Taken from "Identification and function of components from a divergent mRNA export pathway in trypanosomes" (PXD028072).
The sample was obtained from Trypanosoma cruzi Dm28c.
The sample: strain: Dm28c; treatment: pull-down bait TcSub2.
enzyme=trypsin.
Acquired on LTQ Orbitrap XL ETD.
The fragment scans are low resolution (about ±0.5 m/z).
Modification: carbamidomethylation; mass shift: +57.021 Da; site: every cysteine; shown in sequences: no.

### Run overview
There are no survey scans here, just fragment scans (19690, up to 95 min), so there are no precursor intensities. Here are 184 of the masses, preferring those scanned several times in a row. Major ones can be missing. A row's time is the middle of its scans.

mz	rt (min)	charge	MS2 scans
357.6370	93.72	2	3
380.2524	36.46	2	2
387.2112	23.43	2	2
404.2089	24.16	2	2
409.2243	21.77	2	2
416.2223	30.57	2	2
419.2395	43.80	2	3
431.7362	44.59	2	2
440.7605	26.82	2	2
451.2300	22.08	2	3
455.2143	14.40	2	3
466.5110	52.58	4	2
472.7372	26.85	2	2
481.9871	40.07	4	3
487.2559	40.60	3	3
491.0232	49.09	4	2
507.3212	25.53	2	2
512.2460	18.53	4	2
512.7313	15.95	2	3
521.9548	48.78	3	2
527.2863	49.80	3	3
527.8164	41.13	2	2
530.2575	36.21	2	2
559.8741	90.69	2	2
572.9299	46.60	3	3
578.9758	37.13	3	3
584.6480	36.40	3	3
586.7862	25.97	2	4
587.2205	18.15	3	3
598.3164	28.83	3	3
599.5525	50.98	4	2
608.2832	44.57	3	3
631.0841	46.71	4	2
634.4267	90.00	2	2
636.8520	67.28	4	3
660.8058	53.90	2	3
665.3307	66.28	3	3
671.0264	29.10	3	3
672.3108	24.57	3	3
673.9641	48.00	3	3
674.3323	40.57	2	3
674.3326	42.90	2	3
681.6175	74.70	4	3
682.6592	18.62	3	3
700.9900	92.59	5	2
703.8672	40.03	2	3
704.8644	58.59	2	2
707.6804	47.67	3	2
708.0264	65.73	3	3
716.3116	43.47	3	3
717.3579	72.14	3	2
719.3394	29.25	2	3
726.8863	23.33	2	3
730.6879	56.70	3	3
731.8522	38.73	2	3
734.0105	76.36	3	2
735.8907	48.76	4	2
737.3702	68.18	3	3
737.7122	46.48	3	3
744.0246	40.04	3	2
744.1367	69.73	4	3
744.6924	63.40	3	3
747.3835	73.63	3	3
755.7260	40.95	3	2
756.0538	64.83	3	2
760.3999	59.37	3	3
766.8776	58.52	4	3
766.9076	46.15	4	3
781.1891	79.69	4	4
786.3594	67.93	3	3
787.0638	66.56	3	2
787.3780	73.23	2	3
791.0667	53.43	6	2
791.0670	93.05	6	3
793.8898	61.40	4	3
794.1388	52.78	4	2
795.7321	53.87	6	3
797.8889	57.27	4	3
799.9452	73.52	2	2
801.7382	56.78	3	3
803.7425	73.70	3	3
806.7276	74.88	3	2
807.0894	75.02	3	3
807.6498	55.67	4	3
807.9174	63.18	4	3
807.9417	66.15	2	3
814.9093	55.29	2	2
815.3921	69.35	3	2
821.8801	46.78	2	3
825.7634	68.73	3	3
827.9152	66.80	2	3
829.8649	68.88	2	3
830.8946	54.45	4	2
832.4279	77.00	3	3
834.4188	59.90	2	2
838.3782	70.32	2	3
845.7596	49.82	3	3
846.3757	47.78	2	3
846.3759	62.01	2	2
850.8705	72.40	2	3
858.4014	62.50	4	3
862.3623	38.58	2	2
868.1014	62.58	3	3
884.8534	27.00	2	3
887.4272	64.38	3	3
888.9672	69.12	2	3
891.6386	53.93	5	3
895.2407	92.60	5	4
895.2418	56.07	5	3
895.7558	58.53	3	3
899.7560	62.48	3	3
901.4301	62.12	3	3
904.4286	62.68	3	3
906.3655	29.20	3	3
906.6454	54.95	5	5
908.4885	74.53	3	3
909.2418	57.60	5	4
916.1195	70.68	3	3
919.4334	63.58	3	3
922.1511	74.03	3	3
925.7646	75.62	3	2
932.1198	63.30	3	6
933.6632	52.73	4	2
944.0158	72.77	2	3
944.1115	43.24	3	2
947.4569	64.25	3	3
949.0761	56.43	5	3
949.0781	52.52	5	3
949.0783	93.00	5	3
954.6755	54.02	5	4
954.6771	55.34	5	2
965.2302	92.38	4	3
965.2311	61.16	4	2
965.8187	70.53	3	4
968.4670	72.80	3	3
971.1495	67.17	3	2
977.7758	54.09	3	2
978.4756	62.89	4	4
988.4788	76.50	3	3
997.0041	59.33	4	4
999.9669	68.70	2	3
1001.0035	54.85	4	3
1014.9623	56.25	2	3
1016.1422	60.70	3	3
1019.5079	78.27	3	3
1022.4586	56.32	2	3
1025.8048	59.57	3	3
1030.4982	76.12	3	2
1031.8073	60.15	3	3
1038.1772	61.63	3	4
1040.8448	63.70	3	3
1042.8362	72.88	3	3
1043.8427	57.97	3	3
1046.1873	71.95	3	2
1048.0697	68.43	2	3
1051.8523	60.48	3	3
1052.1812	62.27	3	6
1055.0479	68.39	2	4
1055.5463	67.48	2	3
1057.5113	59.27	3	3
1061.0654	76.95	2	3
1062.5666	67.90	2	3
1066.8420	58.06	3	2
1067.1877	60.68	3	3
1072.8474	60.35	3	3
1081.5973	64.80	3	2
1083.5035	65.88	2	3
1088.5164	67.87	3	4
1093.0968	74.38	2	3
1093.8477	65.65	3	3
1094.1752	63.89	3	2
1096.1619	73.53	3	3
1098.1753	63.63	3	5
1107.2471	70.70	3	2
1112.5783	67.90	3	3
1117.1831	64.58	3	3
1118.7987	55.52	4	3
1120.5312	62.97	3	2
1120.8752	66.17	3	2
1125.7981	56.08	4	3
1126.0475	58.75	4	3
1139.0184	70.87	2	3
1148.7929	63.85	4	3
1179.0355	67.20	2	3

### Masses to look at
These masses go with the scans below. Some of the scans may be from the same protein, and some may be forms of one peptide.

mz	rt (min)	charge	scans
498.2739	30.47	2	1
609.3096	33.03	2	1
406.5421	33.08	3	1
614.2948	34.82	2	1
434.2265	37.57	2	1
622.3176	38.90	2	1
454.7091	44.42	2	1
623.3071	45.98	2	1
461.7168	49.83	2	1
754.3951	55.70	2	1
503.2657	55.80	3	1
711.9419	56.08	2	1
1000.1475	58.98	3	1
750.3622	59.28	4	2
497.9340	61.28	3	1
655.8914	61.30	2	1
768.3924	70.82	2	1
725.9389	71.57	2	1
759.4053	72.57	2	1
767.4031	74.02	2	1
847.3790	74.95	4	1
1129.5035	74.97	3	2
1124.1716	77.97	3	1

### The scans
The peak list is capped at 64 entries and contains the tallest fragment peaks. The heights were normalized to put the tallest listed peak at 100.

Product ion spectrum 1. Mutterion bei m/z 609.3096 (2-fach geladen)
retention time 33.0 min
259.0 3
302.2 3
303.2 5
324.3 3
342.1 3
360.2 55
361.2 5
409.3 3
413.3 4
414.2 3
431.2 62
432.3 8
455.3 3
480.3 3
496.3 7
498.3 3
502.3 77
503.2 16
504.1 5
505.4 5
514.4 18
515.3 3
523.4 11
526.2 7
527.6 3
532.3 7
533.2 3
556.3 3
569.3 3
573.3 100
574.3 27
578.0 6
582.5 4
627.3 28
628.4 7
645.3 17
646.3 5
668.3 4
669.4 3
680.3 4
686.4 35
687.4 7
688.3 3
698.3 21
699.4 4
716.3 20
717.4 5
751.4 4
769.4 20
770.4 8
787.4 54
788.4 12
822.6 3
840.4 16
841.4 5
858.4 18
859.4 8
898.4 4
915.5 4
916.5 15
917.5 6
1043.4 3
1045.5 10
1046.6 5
Peptide: TAEETLAAAGQR
P(correct): 99%
From: Pyruvate, phosphate dikinase (ppdk2, Q9GN79)
Annotation: 302.2 b3; 303.2 y2; 360.2 y3; 361.2 y3 iso1; 431.2 y4; 432.3 y4 iso1; 502.3 y5; 503.2 y5 iso1; 514.4 y10-H2O^2 or b5-H2O; 523.4 y10^2; 532.3 b5; 533.2 b5 iso1; 556.3 y6-NH3; 573.3 y6; 574.3 y6 iso1; 627.3 b6-H2O; 628.4 b6-H2O iso1; 645.3 b6; 646.3 b6 iso1; 668.3 y7-H2O; 686.4 y7; 687.4 y7 iso1; 698.3 b7-H2O; 699.4 b7-H2O iso1; 716.3 b7; 717.4 b7 iso1; 769.4 b8-H2O; 787.4 y8 or b8; 840.4 b9-H2O; 841.4 b9-H2O iso1; 858.4 b9; 859.4 b9 iso1; 915.5 b10; 916.5 y9; 917.5 y9 iso1; 1045.5 y10; 1046.6 y10 iso1

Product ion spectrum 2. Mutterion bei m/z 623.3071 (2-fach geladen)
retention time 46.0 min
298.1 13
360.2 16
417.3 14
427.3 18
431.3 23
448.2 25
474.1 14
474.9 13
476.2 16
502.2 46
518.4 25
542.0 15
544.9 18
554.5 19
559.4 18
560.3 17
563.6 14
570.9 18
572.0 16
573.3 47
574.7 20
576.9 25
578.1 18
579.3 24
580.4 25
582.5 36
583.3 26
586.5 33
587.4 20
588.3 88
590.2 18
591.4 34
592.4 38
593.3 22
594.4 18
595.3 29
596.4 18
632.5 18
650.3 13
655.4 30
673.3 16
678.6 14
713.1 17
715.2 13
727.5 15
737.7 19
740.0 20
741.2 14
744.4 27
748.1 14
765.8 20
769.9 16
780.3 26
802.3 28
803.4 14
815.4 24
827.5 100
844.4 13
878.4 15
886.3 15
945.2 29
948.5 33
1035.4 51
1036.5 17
Peptide: [Formyl]-TAEETLAAAGQR
P(correct): 25%
Other contenders: TAEET[Formyl]LAAAGQR, 10%
From: Pyruvate, phosphate dikinase (ppdk2, Q9GN79), if the peptide is right
Annotation (top candidate): 360.2 y3; 431.3 y4; 502.2 y5; 573.3 y6; 673.3 b6; 744.4 b7; 815.4 b8; 886.3 b9

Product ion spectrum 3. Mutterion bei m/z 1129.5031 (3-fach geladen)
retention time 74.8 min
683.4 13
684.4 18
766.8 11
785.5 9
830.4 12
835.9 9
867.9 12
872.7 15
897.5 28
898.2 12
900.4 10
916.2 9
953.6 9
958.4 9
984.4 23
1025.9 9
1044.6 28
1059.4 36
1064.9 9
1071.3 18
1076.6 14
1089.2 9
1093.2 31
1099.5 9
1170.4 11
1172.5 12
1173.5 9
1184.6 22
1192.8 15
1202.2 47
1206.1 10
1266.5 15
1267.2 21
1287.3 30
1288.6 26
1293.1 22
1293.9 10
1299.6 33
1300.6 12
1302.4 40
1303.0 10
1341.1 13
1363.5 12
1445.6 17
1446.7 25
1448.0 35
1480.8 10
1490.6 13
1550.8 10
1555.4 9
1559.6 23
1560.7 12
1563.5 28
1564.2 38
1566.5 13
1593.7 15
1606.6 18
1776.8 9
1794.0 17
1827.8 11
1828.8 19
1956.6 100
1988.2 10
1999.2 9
Peptide: AAITADQIAEEADFFSFGTNDLTQM[Oxidation]GCGFSR
P(correct): 99%
From: Pyruvate, phosphate dikinase (ppdk2, Q9GN79)
Annotation: 683.4 y6; 830.4 y7; 897.5 y16^2; 958.4 y8; 984.4 b10; 1044.6 y18^2; 1059.4 y9; 1172.5 y10; 1173.5 y10 iso1; 1184.6 b12; 1202.2 y21^2; 1206.1 b23-H2O^2; 1266.5 y22^2; 1293.1 y23-H2O^2; 1299.6 b13; 1300.6 b13 iso1; 1302.4 y23^2; 1446.7 b14; 1559.6 y14; 1560.7 y14 iso1; 1566.5 y28^2; 1593.7 b15; 1606.6 b30^2; 1827.8 b17

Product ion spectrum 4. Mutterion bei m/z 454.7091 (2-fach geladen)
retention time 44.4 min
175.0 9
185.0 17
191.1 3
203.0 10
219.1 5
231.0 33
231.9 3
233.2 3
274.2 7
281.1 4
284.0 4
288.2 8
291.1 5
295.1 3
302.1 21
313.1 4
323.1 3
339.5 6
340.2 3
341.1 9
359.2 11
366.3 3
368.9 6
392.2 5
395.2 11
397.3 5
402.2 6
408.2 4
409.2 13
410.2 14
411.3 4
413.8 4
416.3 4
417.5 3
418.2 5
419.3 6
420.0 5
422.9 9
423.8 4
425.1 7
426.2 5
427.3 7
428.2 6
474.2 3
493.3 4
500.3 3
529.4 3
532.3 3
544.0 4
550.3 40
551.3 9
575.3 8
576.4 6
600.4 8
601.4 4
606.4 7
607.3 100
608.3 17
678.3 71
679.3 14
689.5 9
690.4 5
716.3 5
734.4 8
Peptide: DDAGS[Formyl]FLR
P(correct): 90%
From: Pyruvate, phosphate dikinase (ppdk2, Q9GN79)
Annotation: 175.0 y1; 203.0 a2; 231.0 b2; 274.2 a3; 284.0 b3-H2O; 288.2 y2; 302.1 b3; 341.1 b4-H2O; 359.2 b4; 418.2 y3-NH3; 474.2 b5; 532.3 y4-H2O; 550.3 y4; 551.3 y4 iso1; 607.3 y5; 608.3 y5 iso1; 678.3 y6; 679.3 y6 iso1; 716.3 b7-H2O; 734.4 b7

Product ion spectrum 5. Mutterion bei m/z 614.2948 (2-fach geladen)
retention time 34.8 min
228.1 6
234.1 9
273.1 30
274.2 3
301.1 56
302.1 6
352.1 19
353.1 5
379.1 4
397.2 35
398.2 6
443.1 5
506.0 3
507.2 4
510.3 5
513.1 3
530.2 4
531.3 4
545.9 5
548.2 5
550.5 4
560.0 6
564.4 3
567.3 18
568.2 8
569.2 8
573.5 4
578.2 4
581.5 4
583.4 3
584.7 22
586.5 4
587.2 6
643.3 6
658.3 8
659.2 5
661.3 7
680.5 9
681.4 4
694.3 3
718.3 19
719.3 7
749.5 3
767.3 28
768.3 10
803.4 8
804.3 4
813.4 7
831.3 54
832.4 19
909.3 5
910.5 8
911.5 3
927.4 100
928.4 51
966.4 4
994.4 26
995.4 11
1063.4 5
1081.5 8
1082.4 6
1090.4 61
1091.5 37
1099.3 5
Peptide: HYCSLGIYSK
P(correct): 99%
From: Pyruvate, phosphate dikinase (ppdk2, Q9GN79)
Annotation: 234.1 y2; 273.1 a2; 301.1 b2; 379.1 y3-H2O; 397.2 y3; 398.2 y3 iso1; 443.1 b3-H2O; 510.3 y4; 530.2 b4-H2O; 548.2 b4; 567.3 y5; 568.2 y5 iso1; 661.3 b5; 680.5 y6; 681.4 y6 iso1; 718.3 b6; 719.3 b6 iso1; 767.3 y7; 768.3 y7 iso1; 813.4 b7-H2O; 831.3 b7; 832.4 b7 iso1; 909.3 y8-H2O; 927.4 y8; 928.4 y8 iso1; 966.4 a8; 994.4 b8; 995.4 b8 iso1; 1063.4 b9-H2O; 1081.5 b9; 1082.4 b9 iso1; 1090.4 y9; 1091.5 y9 iso1

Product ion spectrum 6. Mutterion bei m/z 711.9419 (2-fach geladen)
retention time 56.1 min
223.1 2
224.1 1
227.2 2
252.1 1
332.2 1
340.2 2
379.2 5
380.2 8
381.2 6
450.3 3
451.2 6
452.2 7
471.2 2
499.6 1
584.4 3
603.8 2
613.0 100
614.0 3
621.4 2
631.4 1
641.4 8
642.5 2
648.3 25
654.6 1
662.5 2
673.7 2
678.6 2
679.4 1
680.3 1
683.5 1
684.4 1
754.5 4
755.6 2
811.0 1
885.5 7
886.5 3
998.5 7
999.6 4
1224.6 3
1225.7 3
Peptide: VVPEIMIPLVGKK
P(correct): 99%
From: Pyruvate, phosphate dikinase (ppdk2, Q9GN79)
Annotation: 332.2 y3; 613.0 y11^2; 641.4 y6; 642.5 y6 iso1; 754.5 y7; 755.6 y7 iso1; 885.5 y8; 886.5 y8 iso1; 998.5 y9; 999.6 y9 iso1; 1224.6 y11; 1225.7 y11 iso1

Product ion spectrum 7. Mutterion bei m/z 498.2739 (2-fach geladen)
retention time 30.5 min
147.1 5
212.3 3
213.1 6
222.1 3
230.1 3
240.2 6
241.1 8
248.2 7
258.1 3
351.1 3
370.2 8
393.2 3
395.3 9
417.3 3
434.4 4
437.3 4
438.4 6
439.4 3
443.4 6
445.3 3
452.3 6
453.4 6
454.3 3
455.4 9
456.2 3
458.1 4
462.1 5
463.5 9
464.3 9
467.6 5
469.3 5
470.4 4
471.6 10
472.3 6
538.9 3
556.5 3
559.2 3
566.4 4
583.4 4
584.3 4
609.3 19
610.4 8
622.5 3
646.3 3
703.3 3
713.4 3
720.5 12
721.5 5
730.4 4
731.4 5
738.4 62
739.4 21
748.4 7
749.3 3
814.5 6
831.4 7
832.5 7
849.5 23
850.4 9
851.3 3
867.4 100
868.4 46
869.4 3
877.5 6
Peptide: KEELTFTK
P(correct): 99%
From: Pyruvate, phosphate dikinase (ppdk2, Q9GN79)
Annotation: 147.1 y1; 240.2 b2-H2O; 241.1 b2-NH3; 248.2 y2; 258.1 b2; 370.2 b3-NH3; 395.3 y3; 472.3 a4; 583.4 b5-H2O; 584.3 b5-NH3; 609.3 y5; 610.4 y5 iso1; 730.4 b6-H2O; 731.4 b6-NH3; 738.4 y6; 739.4 y6 iso1; 748.4 b6; 749.3 b6 iso1; 831.4 b7-H2O; 849.5 b7; 867.4 y7; 868.4 y7 iso1

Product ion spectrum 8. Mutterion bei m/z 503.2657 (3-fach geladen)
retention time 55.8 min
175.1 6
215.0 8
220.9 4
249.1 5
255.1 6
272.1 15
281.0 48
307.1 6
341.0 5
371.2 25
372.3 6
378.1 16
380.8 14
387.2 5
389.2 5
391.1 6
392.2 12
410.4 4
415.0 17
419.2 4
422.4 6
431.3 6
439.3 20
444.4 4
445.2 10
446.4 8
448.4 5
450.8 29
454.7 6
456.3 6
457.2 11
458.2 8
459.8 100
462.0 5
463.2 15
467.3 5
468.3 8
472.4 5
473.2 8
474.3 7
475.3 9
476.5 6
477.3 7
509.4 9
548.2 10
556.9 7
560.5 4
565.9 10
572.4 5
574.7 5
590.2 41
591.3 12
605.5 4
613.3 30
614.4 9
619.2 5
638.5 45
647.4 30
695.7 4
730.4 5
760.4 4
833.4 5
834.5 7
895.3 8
Peptide: VDYIVGTM[Oxidation]IEVPR
P(correct): 99%
From: Pyruvate, phosphate dikinase (ppdk2, Q9GN79)
Annotation: 175.1 y1; 215.0 b2; 255.1 y2-NH3; 272.1 y2; 307.1 y5^2; 371.2 y3; 372.3 y3 iso1; 378.1 b3; 380.8 y6^2; 431.3 y7^2; 439.3 b8-H2O^2; 450.8 y8-H2O^2; 459.8 y8^2; 463.2 a4; 473.2 b4-H2O; 509.4 y9^2; 565.9 y10^2; 590.2 b5; 591.3 b5 iso1; 613.3 y5; 614.4 y5 iso1; 638.5 y11-H2O^2; 647.4 y11^2 or b6; 760.4 y6; 895.3 b8

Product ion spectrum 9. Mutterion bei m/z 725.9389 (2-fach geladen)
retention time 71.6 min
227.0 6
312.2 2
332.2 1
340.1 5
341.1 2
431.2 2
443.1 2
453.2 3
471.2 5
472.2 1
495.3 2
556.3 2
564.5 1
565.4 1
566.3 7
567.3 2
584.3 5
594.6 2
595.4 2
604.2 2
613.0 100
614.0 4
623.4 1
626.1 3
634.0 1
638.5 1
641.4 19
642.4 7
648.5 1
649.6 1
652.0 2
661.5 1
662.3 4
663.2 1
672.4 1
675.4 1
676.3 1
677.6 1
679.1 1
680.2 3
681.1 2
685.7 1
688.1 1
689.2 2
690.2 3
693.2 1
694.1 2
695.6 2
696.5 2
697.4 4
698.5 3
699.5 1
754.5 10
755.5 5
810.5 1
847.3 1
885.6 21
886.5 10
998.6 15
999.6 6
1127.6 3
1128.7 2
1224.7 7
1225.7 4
Compared with scan 6, the neutral mass is about 27.99 Da heavier. Recurring here: scan 6's y6, y7, y8, y9, y11 and y11^2.
Peptide: [Formyl]-VVPEIMIPLVGKK
P(correct): 85%
From: Pyruvate, phosphate dikinase (ppdk2, Q9GN79)
Annotation: 227.0 b2; 431.2 y4; 453.2 b4; 566.3 b5; 567.3 b5 iso1; 613.0 y11^2; 641.4 y6; 642.4 y6 iso1; 662.3 y12^2; 697.4 b6; 754.5 y7; 755.5 y7 iso1; 885.6 y8; 886.5 y8 iso1; 998.6 y9; 999.6 y9 iso1; 1127.6 y10; 1128.7 y10 iso1; 1224.7 y11; 1225.7 y11 iso1

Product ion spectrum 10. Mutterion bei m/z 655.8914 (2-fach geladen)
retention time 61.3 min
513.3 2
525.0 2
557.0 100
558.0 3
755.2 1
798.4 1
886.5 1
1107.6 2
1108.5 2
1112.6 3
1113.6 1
Peptide: VVPEIM[Oxidation]IPLVGK
P(correct): 90%
From: Pyruvate, phosphate dikinase (ppdk2, Q9GN79)
Annotation: 513.3 y5; 557.0 y10^2; 798.4 b7; 1107.6 b10; 1108.5 b10 iso1; 1112.6 y10; 1113.6 y10 iso1

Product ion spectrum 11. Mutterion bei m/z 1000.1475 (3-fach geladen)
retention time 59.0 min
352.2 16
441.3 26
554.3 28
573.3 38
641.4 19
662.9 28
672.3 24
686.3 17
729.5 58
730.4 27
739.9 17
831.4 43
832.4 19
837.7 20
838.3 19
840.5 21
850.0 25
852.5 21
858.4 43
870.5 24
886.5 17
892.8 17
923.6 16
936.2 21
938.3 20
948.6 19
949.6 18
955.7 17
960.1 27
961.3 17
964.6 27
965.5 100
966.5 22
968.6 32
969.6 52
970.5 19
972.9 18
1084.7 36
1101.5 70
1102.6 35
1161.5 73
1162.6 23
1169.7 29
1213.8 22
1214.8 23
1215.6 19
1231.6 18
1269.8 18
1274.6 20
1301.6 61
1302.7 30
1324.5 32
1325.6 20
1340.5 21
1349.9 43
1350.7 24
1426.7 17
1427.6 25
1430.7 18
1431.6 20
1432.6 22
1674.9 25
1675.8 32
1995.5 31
Peptide: HYCSLGIYSKDPFESIDQEGVGELVR
P(correct): 99%
From: Pyruvate, phosphate dikinase (ppdk2, Q9GN79)
Annotation: 573.3 y5; 662.9 b11^2; 672.3 y6; 729.5 y7; 730.4 y7 iso1; 831.4 b7; 832.4 b7 iso1; 838.3 y15^2; 840.5 y8-H2O or b14-H2O^2; 858.4 y8; 886.5 y16-H2O^2; 892.8 b15^2; 1084.7 y19^2; 1101.5 y10; 1102.6 y10 iso1; 1169.7 y21^2; 1213.8 b21^2; 1269.8 y23^2; 1301.6 y12; 1302.7 y12 iso1; 1324.5 b11; 1325.6 b11 iso1; 1349.9 y24^2; 1430.7 y13; 1431.6 y25^2; 1674.9 y15; 1675.8 y15 iso1

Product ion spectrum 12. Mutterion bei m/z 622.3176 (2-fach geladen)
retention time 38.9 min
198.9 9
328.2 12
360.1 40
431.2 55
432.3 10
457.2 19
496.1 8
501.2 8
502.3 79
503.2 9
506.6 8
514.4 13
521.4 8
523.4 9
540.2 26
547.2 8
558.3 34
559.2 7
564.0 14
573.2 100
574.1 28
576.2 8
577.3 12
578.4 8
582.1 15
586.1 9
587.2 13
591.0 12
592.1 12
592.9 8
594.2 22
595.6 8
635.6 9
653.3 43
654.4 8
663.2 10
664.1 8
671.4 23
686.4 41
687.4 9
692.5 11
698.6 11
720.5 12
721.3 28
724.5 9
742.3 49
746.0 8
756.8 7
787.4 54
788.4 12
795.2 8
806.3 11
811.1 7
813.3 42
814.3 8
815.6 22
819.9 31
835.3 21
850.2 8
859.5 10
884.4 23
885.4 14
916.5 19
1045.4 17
Against scan 1, this peptide measures about 26.02 Da heavier. Recurring here: that scan's y3, y4, y5, y6, y7, y9, y10 and y10^2. Moved by the same mass: scan 1's b3 to 328.2, b5 to 558.3, b6 to 671.4, b7 to 742.3, b9 to 884.4.
Peptide: [Delta:H(2)C(2)]-TAEETLAAAGQR
P(correct): 90%
From: Pyruvate, phosphate dikinase (ppdk2, Q9GN79)
Annotation: 328.2 b3; 360.1 y3; 431.2 y4; 432.3 y4 iso1; 457.2 b4; 502.3 y5; 503.2 y5 iso1; 523.4 y10^2; 540.2 b5-H2O; 558.3 b5; 559.2 b5 iso1; 573.2 y6; 574.1 y6 iso1; 653.3 b6-H2O; 654.4 b6-H2O iso1; 671.4 b6; 686.4 y7; 687.4 y7 iso1; 742.3 b7; 787.4 y8; 788.4 y8 iso1; 795.2 b8-H2O; 813.3 b8; 814.3 b8 iso1; 884.4 b9; 885.4 b9 iso1; 916.5 y9; 1045.4 y10

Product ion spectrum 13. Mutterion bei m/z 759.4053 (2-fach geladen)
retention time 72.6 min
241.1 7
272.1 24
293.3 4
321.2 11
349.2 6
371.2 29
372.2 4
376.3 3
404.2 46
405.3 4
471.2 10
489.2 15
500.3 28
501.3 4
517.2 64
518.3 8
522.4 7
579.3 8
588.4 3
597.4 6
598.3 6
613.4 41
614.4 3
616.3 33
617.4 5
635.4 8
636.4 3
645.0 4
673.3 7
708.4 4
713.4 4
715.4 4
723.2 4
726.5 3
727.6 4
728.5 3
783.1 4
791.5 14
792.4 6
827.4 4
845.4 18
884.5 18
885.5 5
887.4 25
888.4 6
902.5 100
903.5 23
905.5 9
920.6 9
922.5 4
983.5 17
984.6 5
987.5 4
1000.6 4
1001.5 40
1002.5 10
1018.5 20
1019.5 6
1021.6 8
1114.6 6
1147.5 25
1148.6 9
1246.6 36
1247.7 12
Against scan 8, the neutral mass is about 10.02 Da heavier. Shared peaks include that scan's y2, y3 and y5. Moved by the same mass: that scan's b8 to 905.5.
Peptide: [Delta:H(2)C(2)]-VDYIVGTMIEVPR
P(correct): 90%
From: Pyruvate, phosphate dikinase (ppdk2, Q9GN79)
Annotation: 241.1 b2; 272.1 y2; 371.2 y3; 372.2 y3 iso1; 376.3 a3; 404.2 b3; 405.3 b3 iso1; 489.2 a4; 500.3 y4; 517.2 b4; 518.3 b4 iso1; 588.4 a5; 598.3 b5-H2O; 613.4 y5; 614.4 y5 iso1; 616.3 b5; 617.4 b5 iso1; 673.3 b6; 726.5 y6-H2O; 827.4 y7-H2O; 845.4 y7; 884.5 y8-H2O; 887.4 b8-H2O; 888.4 b8-H2O iso1; 902.5 y8; 903.5 y8 iso1; 905.5 b8; 983.5 y9-H2O; 1000.6 b9-H2O; 1001.5 y9; 1002.5 y9 iso1; 1018.5 b9; 1019.5 b9 iso1; 1114.6 y10; 1147.5 b10; 1148.6 b10 iso1; 1246.6 b11; 1247.7 b11 iso1

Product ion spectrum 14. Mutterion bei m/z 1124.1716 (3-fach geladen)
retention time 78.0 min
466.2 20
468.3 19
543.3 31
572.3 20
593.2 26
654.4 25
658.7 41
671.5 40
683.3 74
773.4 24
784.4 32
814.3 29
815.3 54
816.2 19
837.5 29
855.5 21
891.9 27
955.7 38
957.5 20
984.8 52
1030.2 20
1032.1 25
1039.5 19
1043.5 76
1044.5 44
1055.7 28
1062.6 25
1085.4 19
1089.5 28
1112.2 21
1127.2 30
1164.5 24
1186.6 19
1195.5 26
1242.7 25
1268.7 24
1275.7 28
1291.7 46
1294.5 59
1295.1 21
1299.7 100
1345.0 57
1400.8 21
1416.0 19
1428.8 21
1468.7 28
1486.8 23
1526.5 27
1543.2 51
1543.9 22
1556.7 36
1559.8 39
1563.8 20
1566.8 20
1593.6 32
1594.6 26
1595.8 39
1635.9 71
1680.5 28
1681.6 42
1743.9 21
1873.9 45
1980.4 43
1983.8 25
Against scan 3, this peptide measures about 15.99 Da lighter. Recurring here: that scan's b13, b15 and y6. Moved by the same mass, divided by the ion's charge: that scan's y7 to 814.3, y9 to 1043.5, y14 to 1543.9, y23^2 to 1294.5.
Peptide: AAITADQIAEEADFFSFGTNDLTQMGCGFSR
P(correct): 90%
From: Pyruvate, phosphate dikinase (ppdk2, Q9GN79)
Annotation: 466.2 y4; 543.3 b6; 654.4 b7-NH3; 671.5 b7; 683.3 y6; 784.4 b8; 814.3 y7; 837.5 b9-H2O or y15-NH3^2; 855.5 b9; 984.8 b19-H2O^2 or b10; 1043.5 y9; 1044.5 y9 iso1; 1164.5 b22^2; 1294.5 y23^2; 1299.7 b13; 1345.0 b25^2; 1428.8 b14-H2O; 1468.7 y13-H2O; 1486.8 y13; 1543.9 y14; 1593.6 b15; 1594.6 b15 iso1

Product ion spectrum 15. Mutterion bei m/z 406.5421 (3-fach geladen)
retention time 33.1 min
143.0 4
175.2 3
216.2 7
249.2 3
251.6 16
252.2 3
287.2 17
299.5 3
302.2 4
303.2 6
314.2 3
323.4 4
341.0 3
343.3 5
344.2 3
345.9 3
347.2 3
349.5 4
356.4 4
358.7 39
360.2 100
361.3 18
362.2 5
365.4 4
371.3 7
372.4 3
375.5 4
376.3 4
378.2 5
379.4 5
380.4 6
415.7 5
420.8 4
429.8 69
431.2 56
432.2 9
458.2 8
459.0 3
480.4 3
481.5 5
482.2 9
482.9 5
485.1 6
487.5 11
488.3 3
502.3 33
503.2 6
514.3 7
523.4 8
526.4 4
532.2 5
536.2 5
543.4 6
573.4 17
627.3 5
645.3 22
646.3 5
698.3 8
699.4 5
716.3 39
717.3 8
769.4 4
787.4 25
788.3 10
Same neutral mass as scan 1, in a different charge state and at about the same time. The peaks in common include scan 1's b6, b7, y2, y3, y4, y5, y6 and y10^2.
Peptide: TAEETLAAAGQR
P(correct): 99%
From: Pyruvate, phosphate dikinase (ppdk2, Q9GN79)
Annotation: 175.2 y1; 251.6 y5^2; 287.2 y6^2; 302.2 b3; 303.2 y2; 358.7 b7^2; 360.2 y3; 361.3 y3 iso1; 429.8 b9^2; 431.2 y4; 432.2 y4 iso1; 502.3 y5; 503.2 y5 iso1; 523.4 y10^2; 532.2 b5; 573.4 y6; 627.3 b6-H2O; 645.3 b6; 646.3 b6 iso1; 698.3 b7-H2O; 699.4 b7-H2O iso1; 716.3 b7; 717.3 b7 iso1; 787.4 b8 or y8

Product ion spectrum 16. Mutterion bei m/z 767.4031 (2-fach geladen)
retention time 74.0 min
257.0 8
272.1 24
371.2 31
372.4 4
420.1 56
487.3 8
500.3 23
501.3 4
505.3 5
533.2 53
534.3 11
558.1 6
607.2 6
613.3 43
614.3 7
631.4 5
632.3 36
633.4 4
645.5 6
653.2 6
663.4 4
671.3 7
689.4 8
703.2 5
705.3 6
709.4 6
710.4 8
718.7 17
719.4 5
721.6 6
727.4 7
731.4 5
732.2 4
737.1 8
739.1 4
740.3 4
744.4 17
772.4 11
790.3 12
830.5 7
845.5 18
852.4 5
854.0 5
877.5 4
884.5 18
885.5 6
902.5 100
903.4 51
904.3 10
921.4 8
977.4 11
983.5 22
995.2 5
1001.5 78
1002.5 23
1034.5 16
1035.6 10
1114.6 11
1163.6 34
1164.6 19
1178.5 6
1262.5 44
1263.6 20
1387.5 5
Compared with scan 13, the neutral mass is about 16.00 Da heavier. The peaks in common include scan 13's y2, y3, y4, y5, y7, y8, y9 and y10. Moved by the same mass: scan 13's b2 to 257.0, b3 to 420.1, b4 to 533.2, b5 to 632.3, b6 to 689.4.
Peptide: [Acetyl]-VDYIVGTMIEVPR
P(correct): 90%
From: Pyruvate, phosphate dikinase (ppdk2, Q9GN79)
Annotation: 257.0 b2; 272.1 y2; 371.2 y3; 372.4 y3 iso1; 420.1 b3; 500.3 y4; 505.3 a4; 533.2 b4; 534.3 b4 iso1; 613.3 y5; 632.3 b5; 633.4 b5 iso1; 671.3 b6-H2O; 689.4 b6; 727.4 y6-NH3; 744.4 y6; 772.4 b7-H2O; 790.3 b7; 845.5 y7; 884.5 y8-H2O; 902.5 y8; 903.4 y8 iso1; 921.4 b8; 983.5 y9-H2O; 1001.5 y9; 1002.5 y9 iso1; 1034.5 b9; 1035.6 b9 iso1; 1114.6 y10; 1163.6 b10; 1164.6 b10 iso1; 1262.5 b11; 1263.6 b11 iso1

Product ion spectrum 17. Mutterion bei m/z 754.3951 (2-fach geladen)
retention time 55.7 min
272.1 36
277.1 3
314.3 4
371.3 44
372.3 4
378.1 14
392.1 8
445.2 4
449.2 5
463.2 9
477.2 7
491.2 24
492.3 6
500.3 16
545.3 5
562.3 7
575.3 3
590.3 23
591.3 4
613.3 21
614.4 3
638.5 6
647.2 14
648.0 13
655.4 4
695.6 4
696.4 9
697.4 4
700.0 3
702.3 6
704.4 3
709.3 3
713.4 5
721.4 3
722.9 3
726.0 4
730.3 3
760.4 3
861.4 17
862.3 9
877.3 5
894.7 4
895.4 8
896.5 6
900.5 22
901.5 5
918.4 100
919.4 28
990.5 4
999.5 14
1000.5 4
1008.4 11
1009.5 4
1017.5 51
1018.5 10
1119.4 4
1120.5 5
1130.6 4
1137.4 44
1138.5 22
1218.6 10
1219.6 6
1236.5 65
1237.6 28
Same neutral mass as scan 8, at another charge and at about the same time. The peaks in common include scan 8's b3, b5, b8, y2, y3, y5 and y6.
Peptide: VDYIVGTM[Oxidation]IEVPR
P(correct): 99%
From: Pyruvate, phosphate dikinase (ppdk2, Q9GN79)
Annotation: 272.1 y2; 371.3 y3; 372.3 y3 iso1; 378.1 b3; 463.2 a4; 491.2 b4; 492.3 b4 iso1; 500.3 y4; 562.3 a5; 590.3 b5; 591.3 b5 iso1; 613.3 y5; 614.4 y5 iso1; 647.2 b6; 730.3 b7-H2O; 760.4 y6; 861.4 y7; 862.3 y7 iso1; 877.3 b8-H2O; 895.4 b8; 900.5 y8-H2O; 901.5 y8-H2O iso1; 918.4 y8; 919.4 y8 iso1; 990.5 b9-H2O; 999.5 y9-H2O; 1008.4 b9; 1009.5 b9 iso1; 1017.5 y9; 1018.5 y9 iso1; 1119.4 b10-H2O; 1130.6 y10; 1137.4 b10; 1138.5 b10 iso1; 1218.6 b11-H2O; 1219.6 b11-H2O iso1; 1236.5 b11; 1237.6 b11 iso1

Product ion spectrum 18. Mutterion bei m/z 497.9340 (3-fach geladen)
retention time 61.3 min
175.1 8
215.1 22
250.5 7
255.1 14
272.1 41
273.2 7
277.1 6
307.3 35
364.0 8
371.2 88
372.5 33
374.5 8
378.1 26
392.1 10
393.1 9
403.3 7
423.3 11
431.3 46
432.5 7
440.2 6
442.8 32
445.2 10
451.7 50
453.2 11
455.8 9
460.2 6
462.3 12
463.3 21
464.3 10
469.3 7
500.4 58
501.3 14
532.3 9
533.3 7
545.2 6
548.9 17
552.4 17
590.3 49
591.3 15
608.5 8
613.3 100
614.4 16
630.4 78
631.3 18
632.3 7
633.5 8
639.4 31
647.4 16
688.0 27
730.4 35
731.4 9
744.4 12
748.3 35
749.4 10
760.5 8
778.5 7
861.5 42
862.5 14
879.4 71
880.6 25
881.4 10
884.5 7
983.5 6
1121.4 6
Against scan 8, the neutral mass is about 16.00 Da lighter. The peaks in common include scan 8's b2, b3, b5, y1, y2, y3, y5 and y5^2. Moved by the same mass, divided by the ion's charge: scan 8's b8 to 879.4, y6 to 744.4, y6^2 to 372.5, y7^2 to 423.3, y8^2 to 451.7.
Peptide: VDYIVGTMIEVPR
P(correct): 99%
From: Pyruvate, phosphate dikinase (ppdk2, Q9GN79)
Annotation: 175.1 y1; 215.1 b2; 250.5 y4^2; 255.1 y2-NH3; 272.1 y2; 307.3 y5^2; 371.2 y3; 372.5 y6^2; 378.1 b3; 423.3 y7^2; 431.3 b8-H2O^2; 440.2 b8^2; 451.7 y8^2; 463.3 a4; 500.4 y4; 548.9 y10-H2O^2; 552.4 b10-H2O^2; 590.3 b5; 591.3 b5 iso1; 613.3 y5; 614.4 y5 iso1; 639.4 y11^2; 647.4 b6; 688.0 y12-H2O^2; 730.4 b7-H2O; 731.4 b7-H2O iso1; 744.4 y6; 748.3 b7; 749.4 b7 iso1; 879.4 b8; 880.6 b8 iso1; 983.5 y9-H2O; 1121.4 b10

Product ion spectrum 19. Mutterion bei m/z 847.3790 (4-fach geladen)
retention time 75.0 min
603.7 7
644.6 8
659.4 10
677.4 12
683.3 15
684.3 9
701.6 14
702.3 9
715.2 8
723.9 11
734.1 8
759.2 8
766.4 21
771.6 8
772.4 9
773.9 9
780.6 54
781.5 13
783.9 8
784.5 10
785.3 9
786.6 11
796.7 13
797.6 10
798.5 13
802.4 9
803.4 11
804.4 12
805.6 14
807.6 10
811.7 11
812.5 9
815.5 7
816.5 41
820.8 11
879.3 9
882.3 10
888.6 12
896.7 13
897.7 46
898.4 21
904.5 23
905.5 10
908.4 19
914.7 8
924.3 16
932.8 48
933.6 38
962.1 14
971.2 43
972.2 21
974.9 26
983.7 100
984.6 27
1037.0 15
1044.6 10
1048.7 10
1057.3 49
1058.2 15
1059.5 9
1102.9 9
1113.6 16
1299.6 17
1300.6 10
The same neutral mass as scan 3, in a different charge state and at about the same time. Shared peaks include scan 3's b13, y6, y9, y16^2 and y18^2.
Peptide: AAITADQIAEEADFFSFGTNDLTQM[Oxidation]GCGFSR
P(correct): 90%
From: Pyruvate, phosphate dikinase (ppdk2, Q9GN79)
Annotation: 644.6 y11^2; 683.3 y6; 684.3 y6 iso1; 701.6 y12^2; 766.4 b8-H2O; 780.6 y14^2; 784.5 b8; 897.7 y16^2; 914.7 b17^2; 971.2 y17^2; 1044.6 y18^2; 1059.5 y9; 1113.6 b11; 1299.6 b13; 1300.6 b13 iso1

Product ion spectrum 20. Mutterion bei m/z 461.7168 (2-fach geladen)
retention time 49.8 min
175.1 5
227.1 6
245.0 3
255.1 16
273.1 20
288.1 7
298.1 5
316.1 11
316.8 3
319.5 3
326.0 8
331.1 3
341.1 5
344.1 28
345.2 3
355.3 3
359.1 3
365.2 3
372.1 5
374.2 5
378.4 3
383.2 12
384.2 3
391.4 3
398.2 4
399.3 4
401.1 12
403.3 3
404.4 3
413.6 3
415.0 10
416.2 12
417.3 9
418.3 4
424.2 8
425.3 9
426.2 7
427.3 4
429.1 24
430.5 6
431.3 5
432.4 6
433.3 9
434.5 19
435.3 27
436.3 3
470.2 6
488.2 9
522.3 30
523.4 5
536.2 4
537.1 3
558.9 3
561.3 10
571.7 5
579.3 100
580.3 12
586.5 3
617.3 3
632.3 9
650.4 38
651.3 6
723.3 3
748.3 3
Compared with scan 4, this peptide measures about 14.02 Da heavier. Recurring here: scan 4's y1 and y2. Moved by the same mass: that scan's b5 to 488.2.
Peptide: [Acetyl]-DDAGSFLR
P(correct): 85%
From: Pyruvate, phosphate dikinase (ppdk2, Q9GN79)
Annotation: 175.1 y1; 245.0 a2; 255.1 b2-H2O; 273.1 b2; 288.1 y2; 316.1 a3; 344.1 b3; 383.2 b4-H2O or y7^2; 401.1 b4; 435.3 y3; 436.3 y3 iso1; 470.2 b5-H2O; 488.2 b5; 522.3 y4; 523.4 y4 iso1; 561.3 y5-H2O; 579.3 y5; 580.3 y5 iso1; 617.3 b6-H2O; 632.3 y6-H2O; 650.4 y6; 651.3 y6 iso1

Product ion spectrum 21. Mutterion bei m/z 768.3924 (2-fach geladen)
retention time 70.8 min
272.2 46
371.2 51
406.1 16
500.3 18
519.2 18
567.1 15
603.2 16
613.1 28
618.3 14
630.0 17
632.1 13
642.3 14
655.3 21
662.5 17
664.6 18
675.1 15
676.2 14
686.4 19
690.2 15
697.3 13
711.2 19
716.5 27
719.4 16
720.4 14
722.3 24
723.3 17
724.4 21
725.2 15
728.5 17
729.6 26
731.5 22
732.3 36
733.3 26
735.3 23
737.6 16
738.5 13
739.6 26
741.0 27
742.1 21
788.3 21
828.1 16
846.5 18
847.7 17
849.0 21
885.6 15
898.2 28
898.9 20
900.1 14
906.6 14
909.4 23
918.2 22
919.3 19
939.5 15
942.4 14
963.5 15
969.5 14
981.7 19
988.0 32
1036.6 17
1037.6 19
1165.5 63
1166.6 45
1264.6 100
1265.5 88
Relative to scan 17, this peptide measures about 27.99 Da heavier. The peaks in common include that scan's y2 and y3. Moved by the same mass: that scan's b3 to 406.1, b4 to 519.2, b5 to 618.3, b10 to 1165.5, b11 to 1264.6.
Peptide: [Formyl]-VDYIVGTM[Oxidation]IEVPR
P(correct): 90%
From: Pyruvate, phosphate dikinase (ppdk2, Q9GN79)
Annotation: 272.2 y2; 371.2 y3; 406.1 b3; 500.3 y4 or y9-H2O^2; 519.2 b4; 618.3 b5; 1165.5 b10; 1166.6 b10 iso1; 1264.6 b11; 1265.5 b11 iso1

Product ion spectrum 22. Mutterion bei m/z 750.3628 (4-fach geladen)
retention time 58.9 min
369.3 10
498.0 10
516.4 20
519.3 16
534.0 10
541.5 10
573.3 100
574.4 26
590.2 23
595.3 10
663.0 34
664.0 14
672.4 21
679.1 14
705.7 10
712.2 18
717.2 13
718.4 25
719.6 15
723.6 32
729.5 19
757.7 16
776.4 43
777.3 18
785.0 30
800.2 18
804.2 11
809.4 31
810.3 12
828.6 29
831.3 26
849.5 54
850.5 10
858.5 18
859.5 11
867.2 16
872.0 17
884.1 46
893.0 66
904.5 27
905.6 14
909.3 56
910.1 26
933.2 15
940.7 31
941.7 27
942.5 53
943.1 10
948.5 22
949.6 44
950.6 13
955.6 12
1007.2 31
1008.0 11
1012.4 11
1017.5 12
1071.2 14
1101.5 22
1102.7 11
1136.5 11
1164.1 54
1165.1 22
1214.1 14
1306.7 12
The same neutral mass as scan 11, at another charge and at about the same time. Recurring here: scan 11's b7, b11^2, b15^2, y5, y6, y7, y8 and y10.
Peptide: HYCSLGIYSKDPFESIDQEGVGELVR
P(correct): 99%
From: Pyruvate, phosphate dikinase (ppdk2, Q9GN79)
Annotation: 369.3 y3-H2O; 498.0 b8^2; 516.4 y4; 541.5 b9^2; 573.3 y5; 574.4 y5 iso1; 663.0 b11^2; 672.4 y6; 718.4 b6; 723.6 y19^3; 729.5 y7; 785.0 b13^2; 809.4 b21^3; 831.3 b7; 849.5 b14^2; 858.5 y8; 859.5 y8 iso1; 884.1 b15-H2O^2; 893.0 b15^2; 909.3 b24^3; 942.5 b25^3; 949.6 b16^2; 1007.2 b17^2; 1071.2 b18^2; 1101.5 y10; 1102.7 y10 iso1; 1164.1 b20^2; 1306.7 b23^2 or b11-H2O

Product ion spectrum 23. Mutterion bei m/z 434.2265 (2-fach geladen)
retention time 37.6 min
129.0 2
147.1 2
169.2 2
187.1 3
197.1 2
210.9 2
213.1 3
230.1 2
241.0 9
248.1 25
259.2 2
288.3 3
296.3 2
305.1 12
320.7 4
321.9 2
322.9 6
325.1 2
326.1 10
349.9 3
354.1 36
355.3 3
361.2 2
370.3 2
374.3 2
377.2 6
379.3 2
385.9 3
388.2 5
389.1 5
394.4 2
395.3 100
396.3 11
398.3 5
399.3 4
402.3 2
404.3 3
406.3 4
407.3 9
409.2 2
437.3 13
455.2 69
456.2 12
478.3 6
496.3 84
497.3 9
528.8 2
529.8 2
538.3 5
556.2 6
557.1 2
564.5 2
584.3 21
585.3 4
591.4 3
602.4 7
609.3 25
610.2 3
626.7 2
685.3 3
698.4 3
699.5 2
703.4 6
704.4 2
Compared with scan 7, the neutral mass is about 128.09 Da lighter. Shared peaks include that scan's y1, y2, y3 and y5.
Peptide: EELTFTK
P(correct): 98%
From: Pyruvate, phosphate dikinase (ppdk2, Q9GN79)
Annotation: 147.1 y1; 230.1 y2-H2O; 241.0 b2-H2O; 248.1 y2; 305.1 y5^2; 354.1 b3-H2O; 355.3 b3-H2O iso1; 377.2 y3-H2O; 395.3 y3; 396.3 y3 iso1; 455.2 b4-H2O; 456.2 b4-H2O iso1; 478.3 y4-H2O; 496.3 y4; 497.3 y4 iso1; 591.4 y5-H2O; 602.4 b5-H2O; 609.3 y5; 610.2 y5 iso1; 703.4 b6-H2O; 704.4 b6-H2O iso1

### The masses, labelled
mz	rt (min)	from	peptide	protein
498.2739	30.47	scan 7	KEELTFTK	ppdk2
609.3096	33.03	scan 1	TAEETLAAAGQR	ppdk2
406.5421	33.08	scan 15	TAEETLAAAGQR	ppdk2
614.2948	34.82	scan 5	HYCSLGIYSK	ppdk2
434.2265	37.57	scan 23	EELTFTK	ppdk2
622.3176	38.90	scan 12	[Delta:H(2)C(2)]-TAEETLAAAGQR	ppdk2
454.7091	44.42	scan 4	DDAGS[Formyl]FLR	ppdk2
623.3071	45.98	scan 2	[Formyl]-TAEETLAAAGQR (only a guess)	ppdk2, if the peptide is right
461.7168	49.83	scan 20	[Acetyl]-DDAGSFLR	ppdk2
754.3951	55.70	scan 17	VDYIVGTM[Oxidation]IEVPR	ppdk2
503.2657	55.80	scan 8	VDYIVGTM[Oxidation]IEVPR	ppdk2
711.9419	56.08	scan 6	VVPEIMIPLVGKK	ppdk2
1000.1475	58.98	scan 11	HYCSLGIYSKDPFESIDQEGVGELVR	ppdk2
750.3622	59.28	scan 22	HYCSLGIYSKDPFESIDQEGVGELVR	ppdk2
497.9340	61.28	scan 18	VDYIVGTMIEVPR	ppdk2
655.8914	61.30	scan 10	VVPEIM[Oxidation]IPLVGK	ppdk2
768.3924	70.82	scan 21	[Formyl]-VDYIVGTM[Oxidation]IEVPR	ppdk2
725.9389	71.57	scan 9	[Formyl]-VVPEIMIPLVGKK	ppdk2
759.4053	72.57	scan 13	[Delta:H(2)C(2)]-VDYIVGTMIEVPR	ppdk2
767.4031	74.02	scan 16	[Acetyl]-VDYIVGTMIEVPR	ppdk2
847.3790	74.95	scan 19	AAITADQIAEEADFFSFGTNDLTQM[Oxidation]GCGFSR	ppdk2
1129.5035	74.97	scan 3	AAITADQIAEEADFFSFGTNDLTQM[Oxidation]GCGFSR	ppdk2
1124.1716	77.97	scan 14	AAITADQIAEEADFFSFGTNDLTQMGCGFSR	ppdk2

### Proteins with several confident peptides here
- Scans 1, 3, 4, 5, 6, 7, 8, 9, 10, 11, 12, 13, 14, 15, 16, 17, 18, 19, 20, 21, 22 and 23: 10 peptides of Pyruvate, phosphate dikinase (ppdk2, Q9GN79). These scans cover residues 724-743 and 749-838 of its 913 residues. Scan 2 may belong here too.